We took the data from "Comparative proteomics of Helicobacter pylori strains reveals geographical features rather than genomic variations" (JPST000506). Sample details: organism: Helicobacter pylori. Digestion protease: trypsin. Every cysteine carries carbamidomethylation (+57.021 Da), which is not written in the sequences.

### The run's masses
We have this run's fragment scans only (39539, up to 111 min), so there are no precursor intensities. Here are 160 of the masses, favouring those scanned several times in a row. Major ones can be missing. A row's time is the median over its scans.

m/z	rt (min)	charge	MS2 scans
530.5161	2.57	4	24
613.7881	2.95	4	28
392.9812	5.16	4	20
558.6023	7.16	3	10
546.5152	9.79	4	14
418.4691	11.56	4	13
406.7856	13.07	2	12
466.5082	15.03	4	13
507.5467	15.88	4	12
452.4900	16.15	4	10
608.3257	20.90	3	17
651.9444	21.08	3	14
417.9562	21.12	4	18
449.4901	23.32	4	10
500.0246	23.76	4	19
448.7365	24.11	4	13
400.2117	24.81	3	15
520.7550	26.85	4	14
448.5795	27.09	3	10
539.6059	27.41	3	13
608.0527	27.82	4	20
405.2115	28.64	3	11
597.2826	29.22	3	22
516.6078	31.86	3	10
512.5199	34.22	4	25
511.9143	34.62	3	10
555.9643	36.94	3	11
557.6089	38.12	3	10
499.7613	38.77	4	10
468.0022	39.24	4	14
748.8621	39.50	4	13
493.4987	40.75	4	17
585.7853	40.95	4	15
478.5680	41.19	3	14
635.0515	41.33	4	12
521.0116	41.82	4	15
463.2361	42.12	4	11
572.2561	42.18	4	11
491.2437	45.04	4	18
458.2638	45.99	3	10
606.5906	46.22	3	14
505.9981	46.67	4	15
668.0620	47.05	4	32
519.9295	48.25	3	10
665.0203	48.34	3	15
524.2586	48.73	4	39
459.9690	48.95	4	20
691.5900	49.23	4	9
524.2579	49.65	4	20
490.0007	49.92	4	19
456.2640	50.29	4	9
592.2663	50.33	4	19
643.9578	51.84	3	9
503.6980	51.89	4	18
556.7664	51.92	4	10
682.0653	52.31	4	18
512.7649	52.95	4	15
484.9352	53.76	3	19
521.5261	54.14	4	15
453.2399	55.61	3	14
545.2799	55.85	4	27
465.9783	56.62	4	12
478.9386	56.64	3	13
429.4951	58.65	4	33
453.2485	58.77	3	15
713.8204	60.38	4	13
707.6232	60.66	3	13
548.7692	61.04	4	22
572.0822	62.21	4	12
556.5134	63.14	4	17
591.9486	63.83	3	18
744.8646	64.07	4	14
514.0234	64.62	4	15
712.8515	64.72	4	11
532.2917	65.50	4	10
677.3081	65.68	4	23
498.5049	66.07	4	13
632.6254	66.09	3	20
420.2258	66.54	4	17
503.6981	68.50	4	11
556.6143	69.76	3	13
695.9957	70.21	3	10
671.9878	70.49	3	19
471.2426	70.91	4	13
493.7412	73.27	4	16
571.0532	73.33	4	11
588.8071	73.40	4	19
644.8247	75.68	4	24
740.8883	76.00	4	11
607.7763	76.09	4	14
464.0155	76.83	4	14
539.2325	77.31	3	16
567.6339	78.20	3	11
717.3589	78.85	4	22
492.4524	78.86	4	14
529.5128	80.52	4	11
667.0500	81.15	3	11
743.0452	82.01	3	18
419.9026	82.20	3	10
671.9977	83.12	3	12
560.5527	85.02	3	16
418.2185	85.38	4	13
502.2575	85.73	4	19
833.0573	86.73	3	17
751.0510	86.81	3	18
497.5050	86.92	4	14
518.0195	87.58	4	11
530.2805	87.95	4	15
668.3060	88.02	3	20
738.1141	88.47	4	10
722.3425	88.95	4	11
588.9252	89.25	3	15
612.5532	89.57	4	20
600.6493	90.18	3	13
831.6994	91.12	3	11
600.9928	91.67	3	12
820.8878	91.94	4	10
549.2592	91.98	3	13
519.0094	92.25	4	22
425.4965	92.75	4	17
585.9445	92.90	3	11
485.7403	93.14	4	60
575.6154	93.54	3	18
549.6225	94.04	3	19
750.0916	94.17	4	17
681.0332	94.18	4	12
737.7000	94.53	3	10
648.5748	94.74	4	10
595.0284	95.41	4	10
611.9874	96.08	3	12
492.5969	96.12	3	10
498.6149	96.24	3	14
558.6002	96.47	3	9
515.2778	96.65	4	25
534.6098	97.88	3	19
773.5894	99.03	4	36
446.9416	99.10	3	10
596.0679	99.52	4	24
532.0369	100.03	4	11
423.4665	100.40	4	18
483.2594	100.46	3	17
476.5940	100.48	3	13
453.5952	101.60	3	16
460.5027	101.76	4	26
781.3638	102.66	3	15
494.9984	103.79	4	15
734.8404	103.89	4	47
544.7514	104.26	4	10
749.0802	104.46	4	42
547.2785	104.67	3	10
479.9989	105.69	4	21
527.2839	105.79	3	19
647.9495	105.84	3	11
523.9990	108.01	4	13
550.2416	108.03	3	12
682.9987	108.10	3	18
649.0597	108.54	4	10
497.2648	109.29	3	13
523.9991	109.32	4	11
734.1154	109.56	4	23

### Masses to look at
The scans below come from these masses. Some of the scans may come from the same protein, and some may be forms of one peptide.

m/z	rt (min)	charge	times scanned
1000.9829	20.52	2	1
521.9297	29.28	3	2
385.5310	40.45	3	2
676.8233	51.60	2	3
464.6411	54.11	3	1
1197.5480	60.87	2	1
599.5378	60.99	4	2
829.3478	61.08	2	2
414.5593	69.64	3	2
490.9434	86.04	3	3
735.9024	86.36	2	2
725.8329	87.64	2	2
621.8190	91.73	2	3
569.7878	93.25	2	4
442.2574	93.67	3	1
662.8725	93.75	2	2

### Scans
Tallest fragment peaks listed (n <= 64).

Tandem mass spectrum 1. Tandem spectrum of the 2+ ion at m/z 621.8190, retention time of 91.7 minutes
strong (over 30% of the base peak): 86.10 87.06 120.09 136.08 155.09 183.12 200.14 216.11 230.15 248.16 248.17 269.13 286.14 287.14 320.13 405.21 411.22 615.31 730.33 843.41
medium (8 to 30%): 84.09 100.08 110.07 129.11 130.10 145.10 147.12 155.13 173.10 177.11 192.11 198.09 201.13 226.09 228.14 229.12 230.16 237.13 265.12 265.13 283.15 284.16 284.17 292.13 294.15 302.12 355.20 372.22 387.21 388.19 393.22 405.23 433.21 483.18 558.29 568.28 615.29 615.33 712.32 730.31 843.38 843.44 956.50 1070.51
Assignments: y7 (843.41) | y3 (411.22) | y5 (615.31) | b3-H2O (269.13) | y6 (730.33) | int N[Deamidated]GF (320.13) | b3 (287.14) | y2 (248.16) | y2-H2O (230.15) | b2-H2O (155.09) | b2 (173.10) | y4 (558.29) | y8 (956.50) | int LN[Deamidated]GF (433.21) | y6-H2O (712.32) | y9 (1070.51) | int N[Deamidated]GFY (483.18) | y3-H2O (393.22)
Proposed sequence: ATNILN[Deamidated]GFYTK - firm
Protein: a variant or close relative of Adhesin (alpA, A0PAQ8)

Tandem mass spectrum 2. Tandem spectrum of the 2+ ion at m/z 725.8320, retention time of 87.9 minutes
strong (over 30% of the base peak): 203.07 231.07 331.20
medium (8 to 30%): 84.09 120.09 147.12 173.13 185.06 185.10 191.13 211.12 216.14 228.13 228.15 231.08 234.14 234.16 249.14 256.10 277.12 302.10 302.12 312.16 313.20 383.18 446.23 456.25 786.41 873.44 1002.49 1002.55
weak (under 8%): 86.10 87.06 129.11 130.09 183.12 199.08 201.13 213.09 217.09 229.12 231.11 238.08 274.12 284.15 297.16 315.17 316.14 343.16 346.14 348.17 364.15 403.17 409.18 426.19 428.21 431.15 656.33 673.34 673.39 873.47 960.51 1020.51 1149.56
Assignments: y3 (331.20) | b2 (231.07) | a2 (203.07) | y2 (234.14) | b3 (302.10) | y4 (446.23) | y3-H2O (313.20) | int SL-CO (173.13) | int FE (277.12) | y2-H2O (216.14) | y9 (1002.49) | int LN (228.13) | int LNLD (456.25) | y7 (786.41) | y8 (873.47) | y6 (673.34) | int FES (364.15) | int NLD (343.16) | int FES-H2O (346.14) | y10 (1149.56) | int SL (201.13) | y6-NH3 (656.33) | int LD (229.12) | int SLN (315.17) | y4-H2O (428.21) | int DP (213.09) | b4-H2O (431.15)
Proposed sequence: DDAFESLNLDPSK - firm
Protein: SPOR domain-containing protein (F7218_00255, A0A7K1NY59)

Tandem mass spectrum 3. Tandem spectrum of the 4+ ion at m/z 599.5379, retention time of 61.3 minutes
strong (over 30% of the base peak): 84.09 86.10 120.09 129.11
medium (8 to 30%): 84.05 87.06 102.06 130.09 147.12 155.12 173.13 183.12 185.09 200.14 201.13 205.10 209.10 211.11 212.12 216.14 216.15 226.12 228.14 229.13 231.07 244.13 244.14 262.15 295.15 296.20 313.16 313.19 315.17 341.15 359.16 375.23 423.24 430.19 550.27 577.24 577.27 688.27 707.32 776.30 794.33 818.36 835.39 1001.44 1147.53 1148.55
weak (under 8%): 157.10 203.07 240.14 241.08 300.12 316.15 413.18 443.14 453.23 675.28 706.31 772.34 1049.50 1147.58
Assignments: -
Proposed sequence: unidentified

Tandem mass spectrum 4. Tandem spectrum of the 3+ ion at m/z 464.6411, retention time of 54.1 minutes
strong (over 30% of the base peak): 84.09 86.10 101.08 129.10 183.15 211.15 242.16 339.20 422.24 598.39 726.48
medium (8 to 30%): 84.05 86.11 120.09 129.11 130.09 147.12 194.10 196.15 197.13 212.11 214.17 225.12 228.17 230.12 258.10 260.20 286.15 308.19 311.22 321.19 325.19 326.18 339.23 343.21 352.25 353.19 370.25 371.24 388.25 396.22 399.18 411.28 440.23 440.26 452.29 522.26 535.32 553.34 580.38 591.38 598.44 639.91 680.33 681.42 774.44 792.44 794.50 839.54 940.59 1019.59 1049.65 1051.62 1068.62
Assignments: a2 (183.15) | int PLQ (339.20) | y5 (598.39) | b2 (211.15) | y6 (726.48) | b4 (452.29) | y3-H2O (370.25) | b5-H2O (535.32) | y1-NH3 (130.09) | y11++ (639.91) | y2 (260.20) | y7 (839.54) | y10++ (591.38) | y9-NH3 (1051.62) | y3-NH3 (371.24) | b5 (553.34) | int PLQTLK (681.42) | y3 (388.25) | b7 (794.50) | y8 (940.59)
Proposed sequence: IPLQTLKPLQIK - fair; or IPIQTIKPLQIK - speculative
Protein: Lytic transglycosylase domain-containing protein (F7218_07805, A0A7K1P222)

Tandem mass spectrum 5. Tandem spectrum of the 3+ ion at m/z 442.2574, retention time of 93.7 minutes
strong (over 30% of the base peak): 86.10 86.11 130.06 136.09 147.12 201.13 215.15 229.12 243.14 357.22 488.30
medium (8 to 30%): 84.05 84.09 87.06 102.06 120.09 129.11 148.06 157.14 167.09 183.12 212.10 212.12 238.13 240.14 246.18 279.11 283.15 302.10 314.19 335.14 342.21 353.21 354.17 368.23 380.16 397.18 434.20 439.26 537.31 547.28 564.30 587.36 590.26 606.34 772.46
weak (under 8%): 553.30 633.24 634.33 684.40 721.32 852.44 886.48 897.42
Assignments: y3-H2O (357.22) | y4 (488.30) | y1 (147.12) | a2 (201.13) | imm(L/I) (86.10) | b2 (229.12) | y2 (246.18) | b4 (439.26) | b3 (342.21) | y5 (587.36) | y11++ (606.34) | y7 (772.46) | b5 (553.30) | y6-NH3 (684.40) | b7-NH3 (721.32) | y8 (886.48)
Proposed sequence: IDLPNANVLEVK - firm
Protein: Elongation factor 4 (lepA, O25122)

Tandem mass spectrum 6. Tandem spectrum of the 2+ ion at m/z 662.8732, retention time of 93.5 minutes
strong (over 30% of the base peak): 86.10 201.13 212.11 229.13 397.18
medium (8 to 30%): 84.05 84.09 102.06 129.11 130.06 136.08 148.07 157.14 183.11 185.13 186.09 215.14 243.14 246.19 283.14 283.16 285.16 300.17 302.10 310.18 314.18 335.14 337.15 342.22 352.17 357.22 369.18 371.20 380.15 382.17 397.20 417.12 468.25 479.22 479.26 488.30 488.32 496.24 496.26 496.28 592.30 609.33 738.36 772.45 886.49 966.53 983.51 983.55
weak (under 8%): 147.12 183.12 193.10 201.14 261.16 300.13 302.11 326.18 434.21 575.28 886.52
The same neutral mass as scan 5, in a different charge state and at about the same time. Recurring here: that scan's b2, y2, y4, y7 and y8.
Assignments: b2 (229.13) | int PNAN (397.18) | a2 (201.13) | y9 (983.55) | y8 (886.49) | y2 (246.19) | y4 (488.30) | y7 (772.45) | int PNANV (496.24) | int PNANVL (609.33) | b7 (738.36) | y3-H2O (357.22) | y9-NH3 (966.53) | y6-H2O++ (342.22)
Proposed sequence: IDLPNANVLEVK - firm
Protein: Elongation factor 4 (lepA, O25122)

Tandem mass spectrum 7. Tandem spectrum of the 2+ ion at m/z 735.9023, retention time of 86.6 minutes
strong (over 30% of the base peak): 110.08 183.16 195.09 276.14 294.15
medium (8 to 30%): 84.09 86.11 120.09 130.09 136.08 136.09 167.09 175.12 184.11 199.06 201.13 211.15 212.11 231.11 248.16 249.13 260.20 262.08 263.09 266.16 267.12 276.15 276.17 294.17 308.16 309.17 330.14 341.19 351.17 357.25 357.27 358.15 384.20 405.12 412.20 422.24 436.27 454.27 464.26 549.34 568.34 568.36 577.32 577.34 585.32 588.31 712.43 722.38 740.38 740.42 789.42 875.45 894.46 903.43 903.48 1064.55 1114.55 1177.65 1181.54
Assignments: b2 (195.09) | b3 (294.15) | b5 (464.26) | b6 (577.34) | a2 (167.09) | y5 (568.34) | y3 (357.25) | imm(Y) (136.08) | b3-H2O (276.15) | y2 (260.20) | b10 (1114.55) | a3 (266.16) | a6 (549.34) | y9 (1064.55) | b8 (903.48) | y7 (894.46) | b7 (740.42) | y4-NH3 (454.27) | y10 (1177.65) | b7-H2O (722.38)
Proposed sequence: HGVLGLYYPNPLK - firm
Protein: Elongation factor 4 (lepA, O25122)

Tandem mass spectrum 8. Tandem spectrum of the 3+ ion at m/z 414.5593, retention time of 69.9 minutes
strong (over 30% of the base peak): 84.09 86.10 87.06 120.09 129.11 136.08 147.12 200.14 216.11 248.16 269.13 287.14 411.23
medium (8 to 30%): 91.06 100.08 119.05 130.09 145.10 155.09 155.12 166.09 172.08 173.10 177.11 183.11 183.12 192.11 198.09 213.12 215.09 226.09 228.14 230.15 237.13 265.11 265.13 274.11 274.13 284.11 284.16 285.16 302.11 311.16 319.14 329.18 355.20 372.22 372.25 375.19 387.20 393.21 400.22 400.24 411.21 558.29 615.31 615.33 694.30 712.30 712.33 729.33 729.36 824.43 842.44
Relative to scan 1, the neutral mass is about 0.97 Da lighter. Recurring here: that scan's b2, b3, y2, y3, y4 and y5. Shifted by that mass: that scan's y6 to 729.36, y7 to 842.44.
Assignments: y2 (248.16) | b3 (287.14) | b3-H2O (269.13) | y3 (411.23) | y1 (147.12) | y2-H2O (230.15) | a4 (372.22) | b2-H2O (155.09) | int NGF (319.14) | b4 (400.22) | a2 (145.10) | y5 (615.31) | b2 (173.10) | y7-H2O (824.43) | y6-NH3 (712.33) | y6 (729.36) | y4 (558.29) | y3-H2O (393.21) | int TNI (329.18) | int LNG (285.16) | y7 (842.44)
Proposed sequence: ATNILNGFYTK - firm
Protein: a variant or close relative of Adhesin (alpA, A0PAQ8)

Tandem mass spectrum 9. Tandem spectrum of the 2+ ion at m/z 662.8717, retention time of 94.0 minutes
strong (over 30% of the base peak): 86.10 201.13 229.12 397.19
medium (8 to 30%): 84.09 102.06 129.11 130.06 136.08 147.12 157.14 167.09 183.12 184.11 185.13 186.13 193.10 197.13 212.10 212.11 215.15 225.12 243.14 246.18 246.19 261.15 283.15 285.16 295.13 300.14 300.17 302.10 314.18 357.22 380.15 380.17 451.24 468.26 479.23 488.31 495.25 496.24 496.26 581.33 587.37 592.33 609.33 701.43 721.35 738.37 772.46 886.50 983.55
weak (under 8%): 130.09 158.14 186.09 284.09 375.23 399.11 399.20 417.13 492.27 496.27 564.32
Same precursor as scan 6. The peaks in common include scan 6's b2, b7, y2, y4, y7, y8 and y9.
Assignments: a2 (201.13) | int PNAN (397.19) | b2 (229.12) | y4 (488.31) | y9 (983.55) | y8 (886.50) | b7-NH3 (721.35) | y5 (587.37) | y7 (772.46) | y2 (246.18) | int PNANVL (609.33) | int PNANV (496.26) | b7 (738.37) | y6 (701.43) | int NANV (399.20) | y9++ (492.27) | y3 (375.23)
Proposed sequence: IDLPNANVLEVK - firm
Protein: Elongation factor 4 (lepA, O25122)

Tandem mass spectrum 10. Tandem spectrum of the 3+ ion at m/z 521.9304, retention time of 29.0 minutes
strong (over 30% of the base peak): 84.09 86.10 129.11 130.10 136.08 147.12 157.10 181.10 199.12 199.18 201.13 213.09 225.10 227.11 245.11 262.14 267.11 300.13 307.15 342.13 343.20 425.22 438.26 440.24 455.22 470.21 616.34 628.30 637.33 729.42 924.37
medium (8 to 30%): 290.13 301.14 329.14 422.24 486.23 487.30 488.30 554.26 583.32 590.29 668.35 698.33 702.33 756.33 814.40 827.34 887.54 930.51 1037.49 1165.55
Assignments: y1-H2O (129.11) | y2 (307.15) | y3 (470.21) | y1 (147.12) | b3 (300.13) | a2 (157.10) | b8-NH3++ (425.22) | y9++ (583.32) | y9 (1165.55) | y6 (827.34) | y5 (698.33) | y8 (1037.49)
Proposed sequence: SPDVKLPEDIYCK - firm
Protein: Lytic transglycosylase domain-containing protein (F7218_07805, A0A7K1P222)

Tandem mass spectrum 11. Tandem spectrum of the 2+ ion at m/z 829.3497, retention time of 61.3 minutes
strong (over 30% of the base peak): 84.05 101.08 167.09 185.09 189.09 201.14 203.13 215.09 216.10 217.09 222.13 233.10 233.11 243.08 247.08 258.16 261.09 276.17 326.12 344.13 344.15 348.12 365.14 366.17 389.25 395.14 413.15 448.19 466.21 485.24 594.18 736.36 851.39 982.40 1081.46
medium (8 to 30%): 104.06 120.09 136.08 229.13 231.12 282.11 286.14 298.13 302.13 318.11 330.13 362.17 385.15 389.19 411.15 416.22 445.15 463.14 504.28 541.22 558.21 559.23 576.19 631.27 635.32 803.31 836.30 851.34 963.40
Assignments: y8 (982.40) | a2 (233.10) | b2-H2O (243.08) | b2 (261.09) | y2-H2O (258.16) | int MTSQ (448.19) | y9 (1081.46) | y3 (389.25) | b3-H2O (344.13) | y2 (276.17) | y7 (851.39) | y6 (736.36) | y5 (635.32) | b5-H2O (559.23) | int TSQV (416.22) | y4 (504.28)
Proposed sequence: EMTSQVMDTMDIEK - firm
Protein: a variant or close relative of Elongation factor 4 (lepA, O25122)

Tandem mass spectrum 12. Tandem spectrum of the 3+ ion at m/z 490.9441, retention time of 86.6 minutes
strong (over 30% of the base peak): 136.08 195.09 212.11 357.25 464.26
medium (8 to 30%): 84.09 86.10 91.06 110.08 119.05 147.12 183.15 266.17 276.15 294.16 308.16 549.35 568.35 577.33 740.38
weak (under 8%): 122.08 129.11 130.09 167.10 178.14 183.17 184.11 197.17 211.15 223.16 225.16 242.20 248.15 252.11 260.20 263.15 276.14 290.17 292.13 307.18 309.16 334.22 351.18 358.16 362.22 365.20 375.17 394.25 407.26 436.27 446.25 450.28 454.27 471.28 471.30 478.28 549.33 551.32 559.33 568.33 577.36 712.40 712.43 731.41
Same neutral mass as scan 7, at another charge and at about the same time. Recurring here: that scan's b2, b3, b5, b6, y2, y3 and y5.
Assignments: b2 (195.09) | y3 (357.25) | b5 (464.26) | b6 (577.33) | y5 (568.35) | b3-H2O (276.15) | b3 (294.16) | a6 (549.35) | y1 (147.12) | b7 (740.38) | a3 (266.17) | y6 (731.41) | y2 (260.20) | a2 (167.10) | y4 (471.30) | int PNP (309.16) | b5-H2O (446.25) | b6-H2O (559.33) | a5 (436.27) | int YPN (375.17) | y4-NH3 (454.27) | y5-NH3 (551.32)
Proposed sequence: HGVLGLYYPNPLK - firm
Protein: Elongation factor 4 (lepA, O25122)

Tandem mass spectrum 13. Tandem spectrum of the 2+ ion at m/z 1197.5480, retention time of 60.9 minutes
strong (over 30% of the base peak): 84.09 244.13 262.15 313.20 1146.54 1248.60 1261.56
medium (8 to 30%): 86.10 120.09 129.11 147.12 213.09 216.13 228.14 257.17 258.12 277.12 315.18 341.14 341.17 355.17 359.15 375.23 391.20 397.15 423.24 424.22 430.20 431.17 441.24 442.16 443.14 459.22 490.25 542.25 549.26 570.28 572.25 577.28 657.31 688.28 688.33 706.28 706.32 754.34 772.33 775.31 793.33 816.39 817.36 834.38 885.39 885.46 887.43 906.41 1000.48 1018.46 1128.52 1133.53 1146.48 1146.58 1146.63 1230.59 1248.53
Assignments: b2 (244.13) | y11 (1261.56) | b11 (1248.60) | y2 (262.15) | b5 (577.28) | y7 (834.38) | y7-NH3 (817.36) | b3 (359.15) | y10 (1146.58) | y10-H2O (1128.52) | b4 (430.20) | y6-H2O (688.33) | a2 (216.13) | int PSKQES (657.31) | int SDLD (431.17) | b3-H2O (341.14) | b6 (706.32) | y4 (490.25) | b7-H2O (775.31) | y18++ (1018.46) | b8 (906.41) | b10 (1133.53) | b7 (793.33) | b11-H2O (1230.59) | y3 (375.23) | y7-H2O (816.39) | b6-H2O (688.28)
Proposed sequence: KDDAFESLNLDPSKQESDLDK - firm
Protein: SPOR domain-containing protein (F7218_00255, A0A7K1NY59)

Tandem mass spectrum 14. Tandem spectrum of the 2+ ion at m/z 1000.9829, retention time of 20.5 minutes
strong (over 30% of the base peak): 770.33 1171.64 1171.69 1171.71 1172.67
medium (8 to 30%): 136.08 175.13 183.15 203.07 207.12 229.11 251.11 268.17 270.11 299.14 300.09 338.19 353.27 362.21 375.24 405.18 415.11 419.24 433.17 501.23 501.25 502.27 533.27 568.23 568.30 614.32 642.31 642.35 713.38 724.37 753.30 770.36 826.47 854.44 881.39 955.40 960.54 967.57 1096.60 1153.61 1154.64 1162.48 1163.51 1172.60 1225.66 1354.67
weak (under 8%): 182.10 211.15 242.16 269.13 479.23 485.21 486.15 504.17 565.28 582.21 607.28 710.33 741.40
Assignments: b5 (642.31) | y6 (533.27) | b7 (854.44) | b8 (967.57) | b6-NH3 (724.37) | b9 (1096.60) | y4 (362.21) | a5 (614.32) | b11 (1354.67) | y5 (419.24) | b10 (1225.66) | b6 (741.40) | y11-H2O++ (565.28) | b2-NH3 (269.13)
Proposed sequence: ERLNEVILEEENNGGGTK - good
Protein: SPOR domain-containing protein (F7218_00255, A0A7K1NY59)

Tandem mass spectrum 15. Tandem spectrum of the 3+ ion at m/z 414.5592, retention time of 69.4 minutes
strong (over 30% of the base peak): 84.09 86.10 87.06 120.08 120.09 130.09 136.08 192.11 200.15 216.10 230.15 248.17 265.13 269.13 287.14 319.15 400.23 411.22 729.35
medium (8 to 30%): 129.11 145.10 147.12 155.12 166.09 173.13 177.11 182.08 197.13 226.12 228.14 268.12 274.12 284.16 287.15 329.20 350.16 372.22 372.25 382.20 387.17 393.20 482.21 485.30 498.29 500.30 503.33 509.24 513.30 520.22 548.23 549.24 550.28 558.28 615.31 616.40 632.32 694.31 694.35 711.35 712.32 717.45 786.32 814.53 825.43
The same precursor as scan 8. Recurring here: scan 8's b3, b4, y2, y3, y4, y5 and y6.
Assignments: b3-H2O (269.13) | y3 (411.22) | b3 (287.14) | y2 (248.17) | b4 (400.23) | y2-H2O (230.15) | y6 (729.35) | y1-NH3 (130.09) | y5 (615.31) | y6-NH3 (712.32) | y3-H2O (393.20) | b4-H2O (382.20) | y7-NH3 (825.43) | b5 (513.30) | y4 (558.28) | y6-H2O (711.35)
Proposed sequence: ATNILNGFYTK - firm
Protein: a variant or close relative of Adhesin (alpA, A0PAQ8)

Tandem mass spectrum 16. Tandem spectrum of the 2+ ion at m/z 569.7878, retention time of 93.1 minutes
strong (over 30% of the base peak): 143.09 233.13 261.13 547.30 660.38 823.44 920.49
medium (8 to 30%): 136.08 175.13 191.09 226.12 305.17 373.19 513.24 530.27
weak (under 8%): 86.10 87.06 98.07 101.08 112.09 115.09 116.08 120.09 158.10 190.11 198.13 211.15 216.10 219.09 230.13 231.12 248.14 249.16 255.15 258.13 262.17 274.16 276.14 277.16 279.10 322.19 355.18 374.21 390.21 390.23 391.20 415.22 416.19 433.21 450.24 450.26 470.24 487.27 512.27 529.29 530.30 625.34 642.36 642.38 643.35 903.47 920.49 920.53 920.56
Assignments: y4 (547.30) | y5 (660.38) | y6 (823.44) | y4-NH3 (530.27) | a2 (191.09) | int PQF (373.19) | y2-NH3 (305.17) | y2 (322.19) | int PYL (374.21) | y5-NH3 (643.35) | y3 (450.24) | y3-NH3 (433.21) | y4-H2O (529.29) | y7-NH3 (903.47) | int LP (211.15) | y4++ (274.16) | y7 (920.49)
Proposed sequence: SMPYLPQFR - firm
Protein: Adhesin (alpA, A0PAQ8)

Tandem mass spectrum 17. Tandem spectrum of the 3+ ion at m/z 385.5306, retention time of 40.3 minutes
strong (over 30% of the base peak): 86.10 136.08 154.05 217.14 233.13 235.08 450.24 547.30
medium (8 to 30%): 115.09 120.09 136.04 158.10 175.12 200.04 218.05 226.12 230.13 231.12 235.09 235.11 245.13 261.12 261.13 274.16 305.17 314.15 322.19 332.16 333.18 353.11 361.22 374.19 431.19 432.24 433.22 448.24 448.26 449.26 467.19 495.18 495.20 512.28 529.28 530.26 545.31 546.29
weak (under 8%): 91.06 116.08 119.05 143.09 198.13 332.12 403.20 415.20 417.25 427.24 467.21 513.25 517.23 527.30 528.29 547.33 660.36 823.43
Compared with scan 16, the neutral mass is about 16.01 Da heavier. Shared peaks include scan 16's y2, y3, y4, y4++, y5 and y6.
Assignments: y4 (547.30) | b2 (235.08) | y3 (450.24) | y1 (175.12) | y2 (322.19) | y4-NH3 (530.26) | y3-NH3 (433.22) | a4 (467.19) | y4++ (274.16) | y1-NH3 (158.10) | b4-CH4SO (431.19) | b4 (495.20) | y2-NH3 (305.17) | y4-H2O (529.28) | y6 (823.43) | b3 (332.12) | y5 (660.36)
Proposed sequence: SM[Oxidation]PYLPQFR - firm
Protein: Adhesin (alpA, A0PAQ8)

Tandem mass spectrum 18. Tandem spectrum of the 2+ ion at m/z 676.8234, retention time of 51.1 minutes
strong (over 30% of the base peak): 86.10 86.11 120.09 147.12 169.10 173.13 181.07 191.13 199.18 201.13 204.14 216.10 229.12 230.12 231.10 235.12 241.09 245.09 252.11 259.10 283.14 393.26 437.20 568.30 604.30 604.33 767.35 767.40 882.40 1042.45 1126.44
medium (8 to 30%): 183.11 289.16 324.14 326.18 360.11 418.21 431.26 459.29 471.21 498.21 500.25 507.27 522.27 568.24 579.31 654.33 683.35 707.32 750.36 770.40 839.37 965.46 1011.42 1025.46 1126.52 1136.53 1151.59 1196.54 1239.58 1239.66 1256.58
Assignments: y6 (767.40) | y5 (604.33) | y7 (882.40) | y9 (1126.44) | a2 (199.18) | y8 (1011.42) | y2 (289.16) | y4 (507.27) | y6-NH3 (750.36) | y10 (1239.58)
Proposed sequence: LLDEDYPAFNR - firm
Protein: Lytic transglycosylase domain-containing protein (F7218_07805, A0A7K1P222)

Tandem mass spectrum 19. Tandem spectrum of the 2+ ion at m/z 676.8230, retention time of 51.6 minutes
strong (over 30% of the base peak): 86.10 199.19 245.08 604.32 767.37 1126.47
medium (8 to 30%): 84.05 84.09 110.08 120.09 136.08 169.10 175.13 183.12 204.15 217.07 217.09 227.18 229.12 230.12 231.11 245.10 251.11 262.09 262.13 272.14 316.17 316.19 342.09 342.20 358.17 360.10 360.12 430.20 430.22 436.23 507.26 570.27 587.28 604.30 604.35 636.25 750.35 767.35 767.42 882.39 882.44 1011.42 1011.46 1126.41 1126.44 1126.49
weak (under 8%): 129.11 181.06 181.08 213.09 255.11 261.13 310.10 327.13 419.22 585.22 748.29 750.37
Same precursor as scan 18. Shared peaks include scan 18's y4, y5 and y7.
Assignments: y6 (767.37) | y5 (604.32) | a2 (199.19) | y9 (1126.49) | y2-NH3 (272.14) | y5-NH3 (587.28) | b2 (227.18) | y4 (507.26) | int DED (360.10) | y8 (1011.46) | y7 (882.39) | int PAF (316.17) | b3 (342.20) | y3 (436.23) | y6-NH3 (750.35) | int DED-H2O (342.09) | int LDE (358.17)
Proposed sequence: LLDEDYPAFNR - firm
Protein: Lytic transglycosylase domain-containing protein (F7218_07805, A0A7K1P222)

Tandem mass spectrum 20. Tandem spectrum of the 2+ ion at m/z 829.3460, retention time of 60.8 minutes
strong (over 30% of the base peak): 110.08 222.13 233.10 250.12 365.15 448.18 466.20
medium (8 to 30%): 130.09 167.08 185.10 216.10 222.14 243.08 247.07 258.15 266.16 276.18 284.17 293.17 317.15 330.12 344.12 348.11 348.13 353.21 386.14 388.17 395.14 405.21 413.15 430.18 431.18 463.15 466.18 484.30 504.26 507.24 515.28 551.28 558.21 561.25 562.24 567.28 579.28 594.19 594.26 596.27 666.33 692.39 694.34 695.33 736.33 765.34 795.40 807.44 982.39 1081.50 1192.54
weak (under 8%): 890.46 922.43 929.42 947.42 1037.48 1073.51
Assignments: a2 (233.10) | y4 (504.26) | y8 (982.39) | b2-H2O (243.08) | y2-H2O (258.15) | b3-H2O (344.12) | y9 (1081.50) | y10-H2O++ (596.27) | y6 (736.33) | y10-NH3 (1192.54)
Proposed sequence: EMTSQVMDTMDIEK - good
Protein: a variant or close relative of Elongation factor 4 (lepA, O25122)

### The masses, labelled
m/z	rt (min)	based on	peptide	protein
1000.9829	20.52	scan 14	ERLNEVILEEENNGGGTK	SPOR domain-containing protein (A0A7K1NY59)
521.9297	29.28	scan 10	SPDVKLPEDIYCK	Lytic transglycosylase domain-containing protein (A0A7K1P222)
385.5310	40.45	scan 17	SM[Oxidation]PYLPQFR	alpA
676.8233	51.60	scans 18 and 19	LLDEDYPAFNR	Lytic transglycosylase domain-containing protein (A0A7K1P222)
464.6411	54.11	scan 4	IPLQTLKPLQIK (I or L uncertain)	Lytic transglycosylase domain-containing protein (A0A7K1P222)
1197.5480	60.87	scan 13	KDDAFESLNLDPSKQESDLDK	SPOR domain-containing protein (A0A7K1NY59)
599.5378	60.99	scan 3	unlabelled	-
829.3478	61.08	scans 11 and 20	EMTSQVMDTMDIEK	a variant or close relative of lepA
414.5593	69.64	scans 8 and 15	ATNILNGFYTK	a variant or close relative of alpA
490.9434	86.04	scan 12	HGVLGLYYPNPLK	lepA
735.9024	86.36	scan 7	HGVLGLYYPNPLK	lepA
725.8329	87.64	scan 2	DDAFESLNLDPSK	SPOR domain-containing protein (A0A7K1NY59)
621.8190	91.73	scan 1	ATNILN[Deamidated]GFYTK	a variant or close relative of alpA
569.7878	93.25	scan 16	SMPYLPQFR	alpA
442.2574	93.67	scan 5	IDLPNANVLEVK	lepA
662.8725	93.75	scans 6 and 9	IDLPNANVLEVK	lepA

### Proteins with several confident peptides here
- Scans 1, 8, 15, 16 and 17: 2 peptides of Adhesin (alpA, A0PAQ8) or of its close relatives.
- Scans 2, 13 and 14: 3 peptides of SPOR domain-containing protein (F7218_00255, A0A7K1NY59). These scans cover residues 5-22 and 72-92 of its 269 residues.
- Scans 4, 10, 18 and 19: 3 peptides of Lytic transglycosylase domain-containing protein (F7218_07805, A0A7K1P222). These scans cover residues 82-94, 127-138 and 198-208 of its 560 residues.
- Scans 5, 6, 7, 9, 11, 12 and 20: 3 peptides of Elongation factor 4 (lepA, O25122) or of its close relatives.